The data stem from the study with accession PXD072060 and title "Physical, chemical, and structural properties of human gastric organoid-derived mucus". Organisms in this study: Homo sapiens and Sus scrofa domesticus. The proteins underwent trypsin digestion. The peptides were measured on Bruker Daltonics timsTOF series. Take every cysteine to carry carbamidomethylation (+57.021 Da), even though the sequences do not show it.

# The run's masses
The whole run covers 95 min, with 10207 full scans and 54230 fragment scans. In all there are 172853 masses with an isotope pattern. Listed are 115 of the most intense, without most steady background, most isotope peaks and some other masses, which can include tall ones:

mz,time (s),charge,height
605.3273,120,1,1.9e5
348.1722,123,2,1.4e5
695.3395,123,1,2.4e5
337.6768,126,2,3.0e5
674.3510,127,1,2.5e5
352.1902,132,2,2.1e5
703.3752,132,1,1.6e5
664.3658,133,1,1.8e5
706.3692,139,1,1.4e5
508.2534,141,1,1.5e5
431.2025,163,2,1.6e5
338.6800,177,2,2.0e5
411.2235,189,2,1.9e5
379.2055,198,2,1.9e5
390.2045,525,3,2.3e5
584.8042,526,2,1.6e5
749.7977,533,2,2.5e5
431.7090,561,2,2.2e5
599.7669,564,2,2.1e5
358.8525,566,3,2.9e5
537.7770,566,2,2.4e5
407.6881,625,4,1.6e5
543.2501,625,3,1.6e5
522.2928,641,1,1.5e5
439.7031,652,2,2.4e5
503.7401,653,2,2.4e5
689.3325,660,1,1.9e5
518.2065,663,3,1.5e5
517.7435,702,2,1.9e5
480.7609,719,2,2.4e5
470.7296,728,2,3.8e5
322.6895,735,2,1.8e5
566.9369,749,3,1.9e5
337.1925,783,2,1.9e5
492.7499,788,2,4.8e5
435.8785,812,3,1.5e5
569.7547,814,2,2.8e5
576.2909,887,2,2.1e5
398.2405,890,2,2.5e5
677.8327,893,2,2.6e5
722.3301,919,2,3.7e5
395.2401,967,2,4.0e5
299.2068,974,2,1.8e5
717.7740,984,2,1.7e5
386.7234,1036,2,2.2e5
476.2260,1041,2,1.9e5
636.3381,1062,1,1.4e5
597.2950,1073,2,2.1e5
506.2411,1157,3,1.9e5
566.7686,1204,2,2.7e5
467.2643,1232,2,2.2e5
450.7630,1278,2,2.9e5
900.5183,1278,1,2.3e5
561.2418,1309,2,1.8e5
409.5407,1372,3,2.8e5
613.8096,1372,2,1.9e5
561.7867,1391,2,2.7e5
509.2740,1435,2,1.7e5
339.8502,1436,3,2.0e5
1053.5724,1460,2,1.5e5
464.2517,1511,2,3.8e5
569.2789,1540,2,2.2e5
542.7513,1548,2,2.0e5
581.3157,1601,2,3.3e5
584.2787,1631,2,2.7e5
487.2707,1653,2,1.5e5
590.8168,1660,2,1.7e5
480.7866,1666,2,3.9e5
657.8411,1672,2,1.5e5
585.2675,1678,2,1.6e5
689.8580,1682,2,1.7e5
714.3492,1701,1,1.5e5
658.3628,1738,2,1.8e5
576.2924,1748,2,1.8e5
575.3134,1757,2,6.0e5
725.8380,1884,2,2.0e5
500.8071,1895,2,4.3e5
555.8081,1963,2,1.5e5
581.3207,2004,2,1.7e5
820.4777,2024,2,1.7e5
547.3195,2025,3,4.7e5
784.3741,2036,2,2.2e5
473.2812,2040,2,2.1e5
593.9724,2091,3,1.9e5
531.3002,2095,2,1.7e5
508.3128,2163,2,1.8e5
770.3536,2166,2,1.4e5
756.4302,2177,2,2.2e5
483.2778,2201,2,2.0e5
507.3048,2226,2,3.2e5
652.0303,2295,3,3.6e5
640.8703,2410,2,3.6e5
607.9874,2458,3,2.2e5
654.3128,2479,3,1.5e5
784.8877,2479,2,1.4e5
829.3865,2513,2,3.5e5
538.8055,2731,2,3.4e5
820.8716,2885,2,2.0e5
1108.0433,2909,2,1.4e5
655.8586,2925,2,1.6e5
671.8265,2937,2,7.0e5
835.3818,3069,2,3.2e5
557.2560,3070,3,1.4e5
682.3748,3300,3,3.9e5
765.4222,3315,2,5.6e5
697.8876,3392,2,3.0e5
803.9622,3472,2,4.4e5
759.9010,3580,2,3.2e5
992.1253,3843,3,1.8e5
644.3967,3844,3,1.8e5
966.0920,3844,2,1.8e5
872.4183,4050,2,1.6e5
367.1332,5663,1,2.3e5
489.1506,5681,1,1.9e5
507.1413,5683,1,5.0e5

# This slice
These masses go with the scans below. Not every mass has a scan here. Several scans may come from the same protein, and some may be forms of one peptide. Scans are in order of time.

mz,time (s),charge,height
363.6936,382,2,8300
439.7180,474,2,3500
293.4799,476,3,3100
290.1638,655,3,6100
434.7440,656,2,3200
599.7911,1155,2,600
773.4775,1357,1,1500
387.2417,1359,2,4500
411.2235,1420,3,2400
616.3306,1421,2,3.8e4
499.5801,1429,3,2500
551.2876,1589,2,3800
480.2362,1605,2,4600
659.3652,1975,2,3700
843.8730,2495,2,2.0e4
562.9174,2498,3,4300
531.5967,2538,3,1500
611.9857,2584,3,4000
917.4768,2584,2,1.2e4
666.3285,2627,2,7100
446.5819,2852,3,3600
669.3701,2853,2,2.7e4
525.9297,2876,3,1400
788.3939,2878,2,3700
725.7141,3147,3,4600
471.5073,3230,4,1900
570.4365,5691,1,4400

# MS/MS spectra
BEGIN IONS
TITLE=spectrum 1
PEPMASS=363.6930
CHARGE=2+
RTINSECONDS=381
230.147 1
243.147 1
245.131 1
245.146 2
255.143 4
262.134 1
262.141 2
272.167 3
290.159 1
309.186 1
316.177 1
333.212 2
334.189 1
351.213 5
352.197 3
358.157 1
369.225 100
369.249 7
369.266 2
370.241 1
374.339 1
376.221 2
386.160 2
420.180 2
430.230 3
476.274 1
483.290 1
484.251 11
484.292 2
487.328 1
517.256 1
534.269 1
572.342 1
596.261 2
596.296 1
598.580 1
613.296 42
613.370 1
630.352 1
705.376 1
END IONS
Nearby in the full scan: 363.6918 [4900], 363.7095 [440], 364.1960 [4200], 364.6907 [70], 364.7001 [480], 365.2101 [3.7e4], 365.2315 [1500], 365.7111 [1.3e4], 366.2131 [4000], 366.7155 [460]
Ranked matches:
  LAPNSPQ 0.60
Peak labels: {"y6": 613.296, "y6-NH3": 596.261}

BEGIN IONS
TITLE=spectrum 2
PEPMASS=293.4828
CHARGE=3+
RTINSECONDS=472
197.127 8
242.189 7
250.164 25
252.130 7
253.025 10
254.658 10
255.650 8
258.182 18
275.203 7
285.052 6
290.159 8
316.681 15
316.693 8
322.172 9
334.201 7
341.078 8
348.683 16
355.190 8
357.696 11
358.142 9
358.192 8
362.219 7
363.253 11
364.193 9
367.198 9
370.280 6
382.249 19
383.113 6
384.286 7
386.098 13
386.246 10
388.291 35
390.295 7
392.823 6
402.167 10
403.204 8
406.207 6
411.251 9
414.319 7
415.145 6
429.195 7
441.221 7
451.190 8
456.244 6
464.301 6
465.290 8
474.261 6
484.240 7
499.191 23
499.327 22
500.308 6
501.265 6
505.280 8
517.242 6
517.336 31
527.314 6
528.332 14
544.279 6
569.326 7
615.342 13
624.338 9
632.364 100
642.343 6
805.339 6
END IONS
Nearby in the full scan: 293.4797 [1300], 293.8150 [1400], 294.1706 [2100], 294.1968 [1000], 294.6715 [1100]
Ranked matches:
  DMDELKK 0.95
Peak labels: {"y2": 275.203, "y3": 388.291, "y4": 517.336, "y5": 632.364, "y5++": 316.681, "y2-NH3": 258.182, "y3-H2O": 370.280, "y4-H2O": 499.327, "y4-NH3": 500.308, "y4-H2O++": 250.164, "y5-NH3": 615.342}

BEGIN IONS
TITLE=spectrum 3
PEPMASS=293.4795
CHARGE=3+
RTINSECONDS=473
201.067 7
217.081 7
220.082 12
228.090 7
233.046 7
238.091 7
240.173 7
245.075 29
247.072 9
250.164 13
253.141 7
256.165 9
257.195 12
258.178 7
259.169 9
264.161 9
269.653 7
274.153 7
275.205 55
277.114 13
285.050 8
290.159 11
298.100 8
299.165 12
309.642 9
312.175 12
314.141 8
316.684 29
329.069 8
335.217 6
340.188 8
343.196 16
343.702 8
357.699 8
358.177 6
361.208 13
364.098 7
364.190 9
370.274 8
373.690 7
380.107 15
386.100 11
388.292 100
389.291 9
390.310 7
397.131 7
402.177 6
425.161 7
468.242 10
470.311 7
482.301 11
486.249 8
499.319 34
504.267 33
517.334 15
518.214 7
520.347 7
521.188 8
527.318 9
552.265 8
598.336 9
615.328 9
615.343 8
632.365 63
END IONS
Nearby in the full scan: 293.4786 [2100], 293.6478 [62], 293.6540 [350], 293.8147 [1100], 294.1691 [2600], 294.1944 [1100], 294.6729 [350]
Same precursor as scan 2 and at about the same time. Recurring here: scan 2's y2, y3, y4, y5 and y5++.
Ranked matches:
  DMDELKK 0.90
Peak labels: {"y2": 275.205, "y3": 388.292, "y4": 517.334, "y4++": 259.169, "y5": 632.365, "y5++": 316.684, "b2": 247.072, "y2-H2O": 257.195, "y2-NH3": 258.178, "y4-H2O": 499.319, "y4-H2O++": 250.164, "y5-NH3": 615.328, "y6-NH3++": 373.690, "int. DE-CO": 217.081, "int. DE": 245.075}

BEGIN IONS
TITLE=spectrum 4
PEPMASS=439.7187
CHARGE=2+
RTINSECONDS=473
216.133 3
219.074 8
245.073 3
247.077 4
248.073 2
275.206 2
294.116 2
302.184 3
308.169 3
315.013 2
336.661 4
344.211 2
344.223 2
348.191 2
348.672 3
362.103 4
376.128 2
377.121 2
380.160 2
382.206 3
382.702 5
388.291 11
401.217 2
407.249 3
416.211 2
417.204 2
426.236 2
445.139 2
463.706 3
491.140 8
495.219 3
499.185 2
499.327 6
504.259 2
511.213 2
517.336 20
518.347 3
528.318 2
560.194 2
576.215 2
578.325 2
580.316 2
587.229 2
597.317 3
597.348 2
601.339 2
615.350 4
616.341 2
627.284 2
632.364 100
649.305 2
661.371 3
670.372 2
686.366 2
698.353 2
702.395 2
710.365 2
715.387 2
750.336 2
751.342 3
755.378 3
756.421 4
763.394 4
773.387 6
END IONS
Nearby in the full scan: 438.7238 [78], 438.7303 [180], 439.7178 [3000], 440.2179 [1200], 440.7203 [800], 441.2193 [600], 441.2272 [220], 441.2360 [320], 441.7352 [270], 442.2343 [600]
The same neutral mass as scan 2, at another charge and at about the same time. The peaks in common include scan 2's y2, y3, y4 and y5.
Ranked matches:
  DMDELKK 0.99
Peak labels: {"y2": 275.206, "y3": 388.291, "y4": 517.336, "y5": 632.364, "y6": 763.394, "y6++": 382.206, "b2": 247.077, "b3": 362.103, "b4": 491.140, "y4-H2O": 499.327, "y5-NH3++": 308.169}

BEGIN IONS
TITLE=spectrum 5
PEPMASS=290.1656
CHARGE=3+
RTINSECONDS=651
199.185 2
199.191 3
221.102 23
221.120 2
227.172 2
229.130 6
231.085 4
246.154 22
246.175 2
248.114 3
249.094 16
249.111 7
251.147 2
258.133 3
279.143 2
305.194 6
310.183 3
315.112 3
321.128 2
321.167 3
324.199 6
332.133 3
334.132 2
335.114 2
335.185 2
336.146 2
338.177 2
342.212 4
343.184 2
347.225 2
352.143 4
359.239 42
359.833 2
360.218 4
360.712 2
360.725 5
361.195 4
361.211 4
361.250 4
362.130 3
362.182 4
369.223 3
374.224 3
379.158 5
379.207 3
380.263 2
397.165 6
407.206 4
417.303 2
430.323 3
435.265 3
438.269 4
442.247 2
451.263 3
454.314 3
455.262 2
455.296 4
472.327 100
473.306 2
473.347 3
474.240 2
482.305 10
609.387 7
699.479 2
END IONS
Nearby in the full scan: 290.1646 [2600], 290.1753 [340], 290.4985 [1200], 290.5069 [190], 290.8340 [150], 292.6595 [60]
Ranked matches:
  MQHLIAR 0.99
Peak labels: {"y2": 246.154, "y3": 359.239, "y4": 472.327, "y5": 609.387, "y5++": 305.194, "y6++": 369.223, "b3": 397.165, "y2-NH3": 229.130, "y3-NH3": 342.212, "y4-H2O": 454.314, "y4-NH3": 455.296, "y6-NH3++": 360.712, "b3-H2O": 379.158, "int. HL": 251.147, "int. QHL": 379.207}

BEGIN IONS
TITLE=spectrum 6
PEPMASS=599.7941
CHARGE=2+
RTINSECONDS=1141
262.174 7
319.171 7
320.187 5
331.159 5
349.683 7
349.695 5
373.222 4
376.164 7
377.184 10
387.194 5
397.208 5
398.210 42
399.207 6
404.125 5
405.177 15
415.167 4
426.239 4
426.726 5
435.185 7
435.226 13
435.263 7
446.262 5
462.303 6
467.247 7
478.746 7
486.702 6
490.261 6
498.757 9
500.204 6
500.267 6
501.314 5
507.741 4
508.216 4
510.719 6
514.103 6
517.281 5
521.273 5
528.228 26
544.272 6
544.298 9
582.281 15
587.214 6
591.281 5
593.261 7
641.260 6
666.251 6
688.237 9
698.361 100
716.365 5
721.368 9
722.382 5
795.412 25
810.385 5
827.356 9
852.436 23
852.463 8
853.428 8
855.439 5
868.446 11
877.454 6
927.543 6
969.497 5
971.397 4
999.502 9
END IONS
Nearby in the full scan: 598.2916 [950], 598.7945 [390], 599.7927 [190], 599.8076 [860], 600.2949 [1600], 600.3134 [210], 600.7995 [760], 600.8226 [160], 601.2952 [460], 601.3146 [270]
Ranked matches: none found

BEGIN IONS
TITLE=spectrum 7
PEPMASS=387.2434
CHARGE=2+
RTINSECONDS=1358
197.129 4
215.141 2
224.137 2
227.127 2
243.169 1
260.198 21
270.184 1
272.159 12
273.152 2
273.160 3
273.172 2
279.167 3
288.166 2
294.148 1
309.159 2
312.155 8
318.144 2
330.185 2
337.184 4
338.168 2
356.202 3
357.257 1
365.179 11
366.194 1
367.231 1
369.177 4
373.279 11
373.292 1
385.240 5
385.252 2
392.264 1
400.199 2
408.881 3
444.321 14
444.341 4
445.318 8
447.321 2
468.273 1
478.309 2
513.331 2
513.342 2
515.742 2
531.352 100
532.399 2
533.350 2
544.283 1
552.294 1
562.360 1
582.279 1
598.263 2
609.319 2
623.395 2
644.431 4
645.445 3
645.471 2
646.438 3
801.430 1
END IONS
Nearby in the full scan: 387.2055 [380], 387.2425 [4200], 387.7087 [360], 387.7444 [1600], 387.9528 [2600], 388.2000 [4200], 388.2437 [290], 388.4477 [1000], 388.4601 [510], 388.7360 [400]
Ranked matches:
  EISAILK 0.99
Peak labels: {"y2": 260.198, "y3": 373.279, "y4": 444.321, "y5": 531.352, "y6": 644.431, "y2-NH3": 243.169, "y5-H2O": 513.342, "b3-H2O": 312.155, "a2": 215.141, "int. ISA": 272.159}

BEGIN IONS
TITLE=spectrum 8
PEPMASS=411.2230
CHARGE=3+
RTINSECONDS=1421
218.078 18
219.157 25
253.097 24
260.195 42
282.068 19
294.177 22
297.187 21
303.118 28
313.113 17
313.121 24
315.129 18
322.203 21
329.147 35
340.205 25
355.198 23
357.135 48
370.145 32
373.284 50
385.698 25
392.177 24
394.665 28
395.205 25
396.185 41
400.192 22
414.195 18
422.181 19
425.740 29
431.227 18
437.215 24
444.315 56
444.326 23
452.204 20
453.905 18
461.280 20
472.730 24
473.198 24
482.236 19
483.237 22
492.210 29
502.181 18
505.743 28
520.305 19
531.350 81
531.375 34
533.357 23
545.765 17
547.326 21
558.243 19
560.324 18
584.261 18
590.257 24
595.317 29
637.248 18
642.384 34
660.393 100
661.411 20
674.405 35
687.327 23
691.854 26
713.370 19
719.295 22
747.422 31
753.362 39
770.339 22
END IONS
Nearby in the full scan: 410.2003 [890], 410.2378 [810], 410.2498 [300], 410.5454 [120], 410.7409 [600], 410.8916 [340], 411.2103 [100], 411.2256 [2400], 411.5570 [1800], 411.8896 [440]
Ranked matches:
  AVAGDASESALLK 0.99
Peak labels: {"y2": 260.195, "y3": 373.284, "y4": 444.315, "y5": 531.350, "y6": 660.393, "y7": 747.422, "b5": 414.195, "y6-H2O": 642.384, "b5-H2O": 396.185, "b9-H2O": 770.339, "int. AGDA": 315.129}

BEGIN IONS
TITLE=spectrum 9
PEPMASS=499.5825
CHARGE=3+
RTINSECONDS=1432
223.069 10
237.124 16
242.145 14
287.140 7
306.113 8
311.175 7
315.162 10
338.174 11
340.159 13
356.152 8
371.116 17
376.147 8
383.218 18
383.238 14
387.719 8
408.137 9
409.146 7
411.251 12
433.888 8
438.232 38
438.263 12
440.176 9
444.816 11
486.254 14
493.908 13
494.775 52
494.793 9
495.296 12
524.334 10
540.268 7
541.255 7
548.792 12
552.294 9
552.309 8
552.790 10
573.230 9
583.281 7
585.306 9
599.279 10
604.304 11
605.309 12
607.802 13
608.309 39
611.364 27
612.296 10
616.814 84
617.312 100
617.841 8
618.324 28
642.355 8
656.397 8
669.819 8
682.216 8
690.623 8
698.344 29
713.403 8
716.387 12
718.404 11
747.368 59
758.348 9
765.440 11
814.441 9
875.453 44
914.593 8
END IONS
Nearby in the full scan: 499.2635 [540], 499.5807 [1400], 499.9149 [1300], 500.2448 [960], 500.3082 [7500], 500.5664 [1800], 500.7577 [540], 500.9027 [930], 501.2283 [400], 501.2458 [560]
Ranked matches:
  TYEDIKENLESR 0.99
Peak labels: {"y5": 618.324, "y6": 747.368, "y7": 875.453, "y7++": 438.232, "y8++": 494.775, "y9++": 552.294, "y10++": 616.814, "y11++": 698.344, "y8-NH3++": 486.254, "y10-H2O++": 607.802, "b3-H2O": 376.147, "a2": 237.124, "parent-NH3+++": 493.908, "y10++ isotope": 617.312}

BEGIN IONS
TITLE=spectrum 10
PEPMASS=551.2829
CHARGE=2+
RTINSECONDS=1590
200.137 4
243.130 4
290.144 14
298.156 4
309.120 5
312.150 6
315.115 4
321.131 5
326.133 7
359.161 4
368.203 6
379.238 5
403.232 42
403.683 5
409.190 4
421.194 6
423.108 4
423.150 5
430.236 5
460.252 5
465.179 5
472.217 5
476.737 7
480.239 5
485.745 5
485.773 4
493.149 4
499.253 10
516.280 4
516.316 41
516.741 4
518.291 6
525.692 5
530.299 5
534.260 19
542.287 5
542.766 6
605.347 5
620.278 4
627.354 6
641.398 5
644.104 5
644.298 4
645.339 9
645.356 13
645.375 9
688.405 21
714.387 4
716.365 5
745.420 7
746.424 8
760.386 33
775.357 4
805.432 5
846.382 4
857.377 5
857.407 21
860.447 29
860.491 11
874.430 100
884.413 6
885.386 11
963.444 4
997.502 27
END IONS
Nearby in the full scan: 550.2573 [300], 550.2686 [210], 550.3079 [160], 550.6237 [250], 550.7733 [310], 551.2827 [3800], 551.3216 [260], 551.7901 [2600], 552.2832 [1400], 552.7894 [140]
Ranked matches:
  NLNDEILDR 0.99
Peak labels: {"y2": 290.144, "y3": 403.232, "y4": 516.316, "y5": 645.356, "y6": 760.386, "y7": 874.430, "y5-H2O": 627.354, "y7-NH3": 857.407, "y8-NH3++": 485.745, "parent-NH3++": 542.766}

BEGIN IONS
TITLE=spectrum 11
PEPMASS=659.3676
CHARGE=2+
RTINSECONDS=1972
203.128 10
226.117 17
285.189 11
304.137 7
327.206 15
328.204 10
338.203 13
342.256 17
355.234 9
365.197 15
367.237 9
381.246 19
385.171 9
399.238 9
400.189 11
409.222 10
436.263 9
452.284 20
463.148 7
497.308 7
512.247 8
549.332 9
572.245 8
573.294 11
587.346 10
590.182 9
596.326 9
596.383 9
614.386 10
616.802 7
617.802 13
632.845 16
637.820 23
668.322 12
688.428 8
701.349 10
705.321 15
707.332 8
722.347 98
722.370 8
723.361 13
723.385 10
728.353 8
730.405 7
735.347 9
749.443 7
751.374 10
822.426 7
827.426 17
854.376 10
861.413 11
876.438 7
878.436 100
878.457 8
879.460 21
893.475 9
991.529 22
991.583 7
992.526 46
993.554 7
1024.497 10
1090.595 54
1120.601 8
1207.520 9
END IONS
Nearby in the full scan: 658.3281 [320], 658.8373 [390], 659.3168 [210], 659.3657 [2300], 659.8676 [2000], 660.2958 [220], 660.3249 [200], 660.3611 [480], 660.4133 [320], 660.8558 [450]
Ranked matches:
  VQVLGVPSEAYR 0.99
Peak labels: {"y3": 409.222, "y6": 722.347, "y8": 878.436, "y9": 991.529, "y10": 1090.595, "b3": 327.206, "b5": 497.308, "b6": 596.383, "y6-NH3": 705.321, "y8-NH3": 861.413, "int. LGVP": 367.237, "int. PSEA": 385.171}

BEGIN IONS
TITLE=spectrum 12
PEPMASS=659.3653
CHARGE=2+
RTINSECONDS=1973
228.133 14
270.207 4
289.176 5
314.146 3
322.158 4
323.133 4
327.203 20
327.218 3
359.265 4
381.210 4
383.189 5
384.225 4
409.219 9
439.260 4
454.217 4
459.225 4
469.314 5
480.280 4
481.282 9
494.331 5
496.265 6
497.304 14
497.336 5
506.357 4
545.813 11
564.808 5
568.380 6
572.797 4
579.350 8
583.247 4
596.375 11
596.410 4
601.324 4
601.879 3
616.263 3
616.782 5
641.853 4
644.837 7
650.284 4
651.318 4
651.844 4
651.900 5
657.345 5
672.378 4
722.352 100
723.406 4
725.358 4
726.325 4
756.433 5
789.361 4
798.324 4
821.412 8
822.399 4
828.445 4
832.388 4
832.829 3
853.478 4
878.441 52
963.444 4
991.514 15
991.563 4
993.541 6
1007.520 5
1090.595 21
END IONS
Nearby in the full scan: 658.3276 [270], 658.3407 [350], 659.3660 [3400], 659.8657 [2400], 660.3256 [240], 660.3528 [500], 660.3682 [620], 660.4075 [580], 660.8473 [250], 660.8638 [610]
The same precursor as scan 11 and at about the same time. The peaks in common include that scan's b3, b5, b6, y3, y6, y8, y9 and y10.
Ranked matches:
  VQVLGVPSEAYR 0.99
Peak labels: {"y3": 409.219, "y6": 722.352, "y7": 821.412, "y8": 878.441, "y9": 991.514, "y9++": 496.265, "y10": 1090.595, "b2": 228.133, "b3": 327.203, "b5": 497.304, "b6": 596.375, "y11-NH3++": 601.324, "b5-NH3": 480.280, "b6-NH3": 579.350, "a5": 469.314, "a6": 568.380}

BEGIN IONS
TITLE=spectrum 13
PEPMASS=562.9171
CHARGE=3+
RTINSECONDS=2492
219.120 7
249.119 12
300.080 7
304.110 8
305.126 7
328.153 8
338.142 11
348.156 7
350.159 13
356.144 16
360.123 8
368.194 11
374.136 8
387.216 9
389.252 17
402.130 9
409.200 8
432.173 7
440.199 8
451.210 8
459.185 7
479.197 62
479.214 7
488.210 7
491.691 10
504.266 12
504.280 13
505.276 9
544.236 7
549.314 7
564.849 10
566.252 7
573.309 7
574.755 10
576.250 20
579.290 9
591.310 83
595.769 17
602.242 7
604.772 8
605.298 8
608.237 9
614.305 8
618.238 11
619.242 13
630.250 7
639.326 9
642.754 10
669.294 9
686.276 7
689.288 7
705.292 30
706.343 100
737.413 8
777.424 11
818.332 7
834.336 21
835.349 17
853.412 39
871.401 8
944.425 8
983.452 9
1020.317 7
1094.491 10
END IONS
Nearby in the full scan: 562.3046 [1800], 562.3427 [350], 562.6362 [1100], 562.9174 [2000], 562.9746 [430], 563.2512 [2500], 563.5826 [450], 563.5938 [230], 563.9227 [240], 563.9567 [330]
Ranked matches:
  FAMEPEEFDSDTLR 0.99
Peak labels: {"y3": 389.252, "y4": 504.280, "y5": 591.310, "y6": 706.343, "y7": 853.412, "y10++": 604.772, "y11++": 669.294, "b3": 350.159, "b4": 479.197, "b5": 576.250, "b6": 705.292, "b7": 834.336, "y5-H2O": 573.309, "y10-H2O++": 595.769, "int. EPE": 356.144, "int. PEEFD": 618.238}

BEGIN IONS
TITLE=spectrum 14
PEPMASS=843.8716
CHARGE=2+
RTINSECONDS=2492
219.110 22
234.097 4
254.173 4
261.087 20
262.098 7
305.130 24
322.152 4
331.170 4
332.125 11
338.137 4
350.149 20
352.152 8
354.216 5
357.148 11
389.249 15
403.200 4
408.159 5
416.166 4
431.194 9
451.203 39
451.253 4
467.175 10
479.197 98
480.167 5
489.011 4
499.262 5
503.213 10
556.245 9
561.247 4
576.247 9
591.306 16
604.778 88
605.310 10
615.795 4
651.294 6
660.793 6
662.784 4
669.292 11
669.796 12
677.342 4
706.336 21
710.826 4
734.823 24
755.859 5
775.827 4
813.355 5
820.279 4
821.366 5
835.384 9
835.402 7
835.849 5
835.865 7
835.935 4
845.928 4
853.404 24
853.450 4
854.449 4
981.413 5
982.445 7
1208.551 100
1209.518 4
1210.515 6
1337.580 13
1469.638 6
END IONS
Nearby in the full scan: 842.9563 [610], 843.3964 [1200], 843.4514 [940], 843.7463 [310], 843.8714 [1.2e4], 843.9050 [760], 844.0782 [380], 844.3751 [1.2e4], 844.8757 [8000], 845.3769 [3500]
The same neutral mass as scan 13, in a different charge state and at about the same time. The peaks in common include scan 13's b4, b5, y3, y5, y6, y7, y10++ and y11++.
Ranked matches:
  FAMEPEEFDSDTLR 0.99
Peak labels: {"y3": 389.249, "y5": 591.306, "y6": 706.336, "y7": 853.404, "y8": 982.445, "y9++": 556.245, "y10": 1208.551, "y10++": 604.778, "y11": 1337.580, "y11++": 669.292, "y12++": 734.823, "b2": 219.110, "b3": 350.149, "b4": 479.197, "b5": 576.247, "b8": 981.413, "y7-H2O": 835.402, "y11-NH3++": 660.793, "a3": 322.152, "a4": 451.203, "int. ME": 261.087, "int. AME": 332.125, "int. PEEF": 503.213, "y11++ isotope": 669.796}

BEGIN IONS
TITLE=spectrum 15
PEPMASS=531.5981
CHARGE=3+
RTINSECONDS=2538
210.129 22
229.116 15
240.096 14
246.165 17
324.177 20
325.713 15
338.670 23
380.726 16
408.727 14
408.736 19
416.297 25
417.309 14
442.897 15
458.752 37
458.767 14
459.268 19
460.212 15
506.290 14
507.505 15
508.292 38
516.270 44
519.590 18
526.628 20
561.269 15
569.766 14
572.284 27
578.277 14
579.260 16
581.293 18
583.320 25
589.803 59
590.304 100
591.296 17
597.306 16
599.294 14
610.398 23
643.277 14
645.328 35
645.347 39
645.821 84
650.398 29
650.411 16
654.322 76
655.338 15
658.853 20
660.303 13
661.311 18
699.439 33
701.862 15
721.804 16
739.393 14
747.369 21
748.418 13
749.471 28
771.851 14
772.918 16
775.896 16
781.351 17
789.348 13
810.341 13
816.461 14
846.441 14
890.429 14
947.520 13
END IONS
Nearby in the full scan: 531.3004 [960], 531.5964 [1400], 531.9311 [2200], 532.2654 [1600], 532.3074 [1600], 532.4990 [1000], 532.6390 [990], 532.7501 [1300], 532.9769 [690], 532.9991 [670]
Ranked matches:
  DGLEFDTGIHYIGR 0.90
Peak labels: {"y4": 508.292, "y5": 645.347, "y8++": 458.752, "y9++": 516.270, "y10++": 589.803, "y11++": 654.322, "y10-NH3++": 581.293, "y11-H2O++": 645.328, "y11-NH3++": 645.821, "y12-H2O++": 701.862}

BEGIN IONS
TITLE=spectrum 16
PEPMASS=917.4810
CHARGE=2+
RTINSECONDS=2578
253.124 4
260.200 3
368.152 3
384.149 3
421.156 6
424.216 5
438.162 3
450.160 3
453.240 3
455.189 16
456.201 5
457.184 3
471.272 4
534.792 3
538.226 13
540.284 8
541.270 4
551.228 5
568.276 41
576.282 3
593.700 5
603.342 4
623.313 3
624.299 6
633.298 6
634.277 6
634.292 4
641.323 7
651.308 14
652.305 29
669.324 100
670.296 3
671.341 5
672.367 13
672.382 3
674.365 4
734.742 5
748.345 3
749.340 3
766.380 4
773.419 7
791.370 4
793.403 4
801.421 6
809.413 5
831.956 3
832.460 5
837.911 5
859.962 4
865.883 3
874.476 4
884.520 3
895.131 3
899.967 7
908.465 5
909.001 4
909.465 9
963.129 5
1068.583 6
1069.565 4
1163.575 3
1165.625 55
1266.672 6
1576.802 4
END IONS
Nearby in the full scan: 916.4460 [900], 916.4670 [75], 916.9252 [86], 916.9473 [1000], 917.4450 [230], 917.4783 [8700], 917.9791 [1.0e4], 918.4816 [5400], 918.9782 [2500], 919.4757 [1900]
Ranked matches:
  DGPNALTPPPTTPEWIK 0.99
Peak labels: {"y2": 260.200, "y5": 672.367, "y6": 773.419, "y7": 874.476, "y9": 1068.583, "y9++": 534.792, "y10": 1165.625, "y11": 1266.672, "y16++": 859.962, "b4": 384.149, "b5": 455.189, "b6": 568.276, "b7": 669.324, "b8": 766.380, "b5-NH3": 438.162, "b7-H2O": 651.308, "b7-NH3": 652.305, "b8-NH3": 749.340, "a6": 540.284, "a7": 641.323, "parent-H2O++": 908.465}

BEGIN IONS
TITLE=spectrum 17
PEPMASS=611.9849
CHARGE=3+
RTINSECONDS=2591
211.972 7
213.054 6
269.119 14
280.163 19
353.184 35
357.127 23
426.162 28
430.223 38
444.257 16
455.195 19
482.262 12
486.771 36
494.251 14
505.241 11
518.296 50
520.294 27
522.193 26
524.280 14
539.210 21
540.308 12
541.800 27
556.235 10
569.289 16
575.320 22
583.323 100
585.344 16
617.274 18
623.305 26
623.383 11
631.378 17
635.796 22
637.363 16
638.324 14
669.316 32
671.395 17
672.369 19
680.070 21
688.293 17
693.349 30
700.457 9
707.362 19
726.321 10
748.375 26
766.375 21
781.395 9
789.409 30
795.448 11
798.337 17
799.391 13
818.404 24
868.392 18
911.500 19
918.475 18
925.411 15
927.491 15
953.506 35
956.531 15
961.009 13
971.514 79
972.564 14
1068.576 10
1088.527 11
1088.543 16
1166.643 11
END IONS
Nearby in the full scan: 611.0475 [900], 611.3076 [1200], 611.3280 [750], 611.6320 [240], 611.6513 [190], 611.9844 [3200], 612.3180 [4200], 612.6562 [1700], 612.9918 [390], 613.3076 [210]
Same neutral mass as scan 16, at another charge and at about the same time. Recurring here: scan 16's b5, b7, b8, y5 and y9.
Ranked matches:
  DGPNALTPPPTTPEWIK 0.90
Peak labels: {"y4": 575.320, "y5": 672.369, "y8": 971.514, "y9": 1068.576, "y10++": 583.323, "b5": 455.195, "b7": 669.316, "b8": 766.375, "y8-H2O": 953.506, "b8-H2O": 748.375, "int. PPTTPE": 623.305}

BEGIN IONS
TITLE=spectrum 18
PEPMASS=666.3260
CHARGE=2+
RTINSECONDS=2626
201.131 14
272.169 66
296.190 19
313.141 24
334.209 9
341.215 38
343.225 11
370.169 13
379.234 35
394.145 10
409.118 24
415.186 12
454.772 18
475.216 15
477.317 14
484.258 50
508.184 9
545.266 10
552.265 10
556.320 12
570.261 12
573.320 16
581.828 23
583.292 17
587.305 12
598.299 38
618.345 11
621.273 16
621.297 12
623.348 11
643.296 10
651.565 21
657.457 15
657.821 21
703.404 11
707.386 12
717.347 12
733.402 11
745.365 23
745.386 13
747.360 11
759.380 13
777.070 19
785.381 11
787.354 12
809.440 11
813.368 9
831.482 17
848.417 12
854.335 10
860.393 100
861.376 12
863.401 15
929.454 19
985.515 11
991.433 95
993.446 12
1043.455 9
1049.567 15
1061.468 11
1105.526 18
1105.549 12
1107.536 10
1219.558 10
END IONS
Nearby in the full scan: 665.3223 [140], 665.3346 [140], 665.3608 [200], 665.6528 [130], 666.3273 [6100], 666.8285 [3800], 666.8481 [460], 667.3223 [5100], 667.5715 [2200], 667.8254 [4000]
Ranked matches:
  INLMDFNPDPR 0.99
Peak labels: {"y2": 272.169, "y4": 484.258, "y5": 598.299, "y6": 745.365, "y7": 860.393, "y8": 991.433, "b3": 341.215, "y3-NH3": 370.169, "b5-NH3": 570.261, "b9-NH3": 1043.455, "parent-NH3++": 657.821, "int. MDF": 394.145, "int. MDFN": 508.184}

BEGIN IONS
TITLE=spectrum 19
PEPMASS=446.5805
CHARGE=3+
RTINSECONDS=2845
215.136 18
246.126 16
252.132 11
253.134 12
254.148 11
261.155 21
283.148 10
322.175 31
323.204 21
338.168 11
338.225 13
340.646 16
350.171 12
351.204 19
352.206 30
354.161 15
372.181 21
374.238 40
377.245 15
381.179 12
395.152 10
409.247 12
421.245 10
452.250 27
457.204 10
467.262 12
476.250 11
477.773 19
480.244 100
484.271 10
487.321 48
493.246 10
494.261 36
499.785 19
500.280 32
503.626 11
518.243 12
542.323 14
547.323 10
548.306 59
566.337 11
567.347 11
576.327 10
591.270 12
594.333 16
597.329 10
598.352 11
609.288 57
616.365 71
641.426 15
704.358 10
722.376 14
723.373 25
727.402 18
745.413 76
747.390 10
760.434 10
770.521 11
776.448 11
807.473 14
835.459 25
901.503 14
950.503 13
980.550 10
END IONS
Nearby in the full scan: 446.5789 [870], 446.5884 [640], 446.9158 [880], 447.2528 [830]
Ranked matches:
  ELPPGVEELLNK 0.99
Peak labels: {"y2": 261.155, "y3": 374.238, "y4": 487.321, "y5": 616.365, "y6": 745.413, "y8": 901.503, "y9++": 499.785, "y10++": 548.306, "b5": 494.261, "b7": 722.376, "y5-H2O": 598.352, "y6-H2O": 727.402, "y9-H2O": 980.550, "b3-H2O": 322.175, "b5-H2O": 476.250, "b7-H2O": 704.358, "a2": 215.136, "int. PPG": 252.132, "int. PGV": 254.148, "int. PPGV": 351.204, "int. PPGVE": 480.244, "int. PPGVEE": 609.288}

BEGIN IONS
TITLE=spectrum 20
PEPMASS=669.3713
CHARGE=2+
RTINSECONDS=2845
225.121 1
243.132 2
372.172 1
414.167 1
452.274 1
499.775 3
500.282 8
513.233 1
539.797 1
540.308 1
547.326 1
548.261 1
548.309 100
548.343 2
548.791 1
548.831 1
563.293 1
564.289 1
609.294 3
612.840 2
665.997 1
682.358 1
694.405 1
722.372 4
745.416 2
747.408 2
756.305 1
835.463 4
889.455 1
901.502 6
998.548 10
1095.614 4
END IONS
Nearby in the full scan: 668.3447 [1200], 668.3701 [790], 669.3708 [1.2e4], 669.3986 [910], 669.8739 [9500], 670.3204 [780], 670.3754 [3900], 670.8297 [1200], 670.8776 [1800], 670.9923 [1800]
Same neutral mass as scan 19, in a different charge state and at about the same time. The peaks in common include that scan's b7, y6, y8, y9++ and y10++.
Ranked matches:
  ELPPGVEELLNK 0.90
Peak labels: {"y6": 745.416, "y8": 901.502, "y9": 998.548, "y9++": 499.775, "y10": 1095.614, "y10++": 548.309, "b2": 243.132, "b7": 722.372, "y10-NH3++": 539.797, "b2-H2O": 225.121}

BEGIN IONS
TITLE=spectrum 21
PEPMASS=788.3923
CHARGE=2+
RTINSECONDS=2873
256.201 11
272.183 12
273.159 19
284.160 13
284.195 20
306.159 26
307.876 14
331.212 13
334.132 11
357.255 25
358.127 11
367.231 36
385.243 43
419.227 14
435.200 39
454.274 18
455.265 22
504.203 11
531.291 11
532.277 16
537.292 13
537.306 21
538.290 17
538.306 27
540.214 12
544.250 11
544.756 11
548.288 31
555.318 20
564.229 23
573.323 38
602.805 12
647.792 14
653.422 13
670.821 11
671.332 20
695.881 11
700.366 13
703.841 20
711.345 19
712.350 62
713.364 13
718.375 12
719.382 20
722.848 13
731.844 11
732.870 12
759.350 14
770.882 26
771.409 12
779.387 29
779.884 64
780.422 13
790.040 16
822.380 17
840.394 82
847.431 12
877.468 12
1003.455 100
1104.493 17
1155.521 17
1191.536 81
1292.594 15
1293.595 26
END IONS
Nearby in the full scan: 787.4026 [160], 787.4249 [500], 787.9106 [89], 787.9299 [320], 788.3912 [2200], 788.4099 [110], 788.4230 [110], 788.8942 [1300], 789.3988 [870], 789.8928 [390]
Ranked matches:
  LGLTSTYEYLEMR 0.99
Peak labels: {"y2": 306.159, "y3": 435.200, "y4": 548.288, "y5": 711.345, "y6": 840.394, "y7": 1003.455, "y8": 1104.493, "y9": 1191.536, "y10": 1292.594, "y12++": 731.844, "b3": 284.195, "b4": 385.243, "b6": 573.323, "y6-H2O": 822.380, "y8-NH3++": 544.250, "y12-H2O++": 722.848, "b4-H2O": 367.231, "b5-H2O": 454.274, "b6-H2O": 555.318, "b7-H2O": 718.375, "b8-H2O": 847.431, "a3": 256.201, "parent-H2O++": 779.387, "parent-NH3++": 779.884, "y8-NH3++ isotope": 544.756}

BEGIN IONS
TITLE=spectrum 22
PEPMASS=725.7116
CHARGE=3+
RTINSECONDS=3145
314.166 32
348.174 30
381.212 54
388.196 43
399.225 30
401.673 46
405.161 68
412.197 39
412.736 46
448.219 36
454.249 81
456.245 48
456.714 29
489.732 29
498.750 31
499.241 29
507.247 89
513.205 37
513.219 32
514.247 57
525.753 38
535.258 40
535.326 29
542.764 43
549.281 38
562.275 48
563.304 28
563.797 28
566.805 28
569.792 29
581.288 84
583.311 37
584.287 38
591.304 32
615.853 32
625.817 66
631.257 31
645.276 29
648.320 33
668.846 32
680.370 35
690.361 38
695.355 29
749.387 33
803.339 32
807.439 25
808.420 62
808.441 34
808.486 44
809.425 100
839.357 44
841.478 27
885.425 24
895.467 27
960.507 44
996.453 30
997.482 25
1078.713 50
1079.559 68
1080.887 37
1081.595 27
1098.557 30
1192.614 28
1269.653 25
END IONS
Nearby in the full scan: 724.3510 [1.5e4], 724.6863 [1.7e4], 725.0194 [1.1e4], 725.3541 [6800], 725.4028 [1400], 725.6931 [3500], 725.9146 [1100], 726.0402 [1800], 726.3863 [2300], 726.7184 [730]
Ranked matches:
  LAPITSDPTEATAVGAVEASFK 0.90
Peak labels: {"y3": 381.212, "y5": 581.288, "y6": 680.370, "y8": 808.420, "y9++": 454.249, "y11": 1079.559, "y10-H2O": 960.507, "y12-H2O++": 566.805}

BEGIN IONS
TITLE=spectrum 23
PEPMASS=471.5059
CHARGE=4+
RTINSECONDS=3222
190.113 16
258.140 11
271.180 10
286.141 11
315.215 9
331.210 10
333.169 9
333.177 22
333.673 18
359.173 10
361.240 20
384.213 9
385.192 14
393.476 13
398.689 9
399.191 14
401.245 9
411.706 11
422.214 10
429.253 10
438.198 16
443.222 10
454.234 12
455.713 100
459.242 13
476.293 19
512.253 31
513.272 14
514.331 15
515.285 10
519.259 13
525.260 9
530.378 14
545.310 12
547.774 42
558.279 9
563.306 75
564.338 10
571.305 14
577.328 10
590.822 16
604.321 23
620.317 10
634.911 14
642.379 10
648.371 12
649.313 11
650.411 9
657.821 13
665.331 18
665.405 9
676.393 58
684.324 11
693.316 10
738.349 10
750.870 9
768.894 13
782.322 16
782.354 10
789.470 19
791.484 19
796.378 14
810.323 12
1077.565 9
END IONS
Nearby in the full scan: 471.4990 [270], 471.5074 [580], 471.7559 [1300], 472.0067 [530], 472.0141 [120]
Ranked matches:
  SLGEKSPAASGARRPEAAK 0.45
Peak labels: {"b3": 258.140, "b5": 515.285, "y10-NH3++": 513.272}

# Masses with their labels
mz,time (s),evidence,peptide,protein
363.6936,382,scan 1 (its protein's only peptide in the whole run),LAPNSPQ (uncertain),"Ensconsin (A0A8D0N9N7), if the peptide is right (rests on one peptide)"
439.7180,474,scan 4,DMDELKK,ATP1A1
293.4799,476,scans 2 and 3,DMDELKK,ATP1A1
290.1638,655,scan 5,MQHLIAR,PKM
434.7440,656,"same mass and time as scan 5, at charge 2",MQHLIAR,PKM
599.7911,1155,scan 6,not assigned,-
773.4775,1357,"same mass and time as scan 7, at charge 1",EISAILK,CMBL (or a close relative)
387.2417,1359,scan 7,EISAILK,CMBL (or a close relative)
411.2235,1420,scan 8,AVAGDASESALLK,ATP1A1
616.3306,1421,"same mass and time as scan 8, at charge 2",AVAGDASESALLK,ATP1A1
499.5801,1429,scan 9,TYEDIKENLESR,MPST
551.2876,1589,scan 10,NLNDEILDR,SULT1B1
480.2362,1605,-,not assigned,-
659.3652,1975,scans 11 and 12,VQVLGVPSEAYR,SLC5A5
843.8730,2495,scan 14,FAMEPEEFDSDTLR,PDIA4
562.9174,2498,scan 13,FAMEPEEFDSDTLR,PDIA4
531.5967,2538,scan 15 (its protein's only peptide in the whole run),DGLEFDTGIHYIGR,RETSAT (rests on one peptide)
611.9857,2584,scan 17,DGPNALTPPPTTPEWIK,ATP1A1
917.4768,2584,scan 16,DGPNALTPPPTTPEWIK,ATP1A1
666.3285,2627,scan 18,INLMDFNPDPR,SLC5A5
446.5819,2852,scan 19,ELPPGVEELLNK,MVP
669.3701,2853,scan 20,ELPPGVEELLNK,MVP
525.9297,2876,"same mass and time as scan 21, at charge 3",LGLTSTYEYLEMR,SLC5A5
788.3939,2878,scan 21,LGLTSTYEYLEMR,SLC5A5
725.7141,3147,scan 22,LAPITSDPTEATAVGAVEASFK,PKM
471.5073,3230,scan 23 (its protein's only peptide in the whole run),SLGEKSPAASGARRPEAAK (only a guess),"SURF6, if the peptide is right (rests on one peptide)"
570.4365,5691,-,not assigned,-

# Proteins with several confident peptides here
- Scans 2, 3, 4, 8, 16 and 17: 3 peptides of Sodium/potassium-transporting ATPase subunit alpha-1 (ATP1A1, P05023). These scans cover residues 31-37, 75-91 and 446-458 of its 1023 residues.
- Scans 5 and 22: 2 peptides of Pyruvate kinase PKM (PKM, P14618). These scans cover residues 377-383 and 401-422 of its 531 residues.
- Scans 11, 12, 18 and 21: 3 peptides of Sodium/iodide cotransporter (SLC5A5, Q92911). These scans cover residues 71-82, 112-124 and 229-239 of its 643 residues.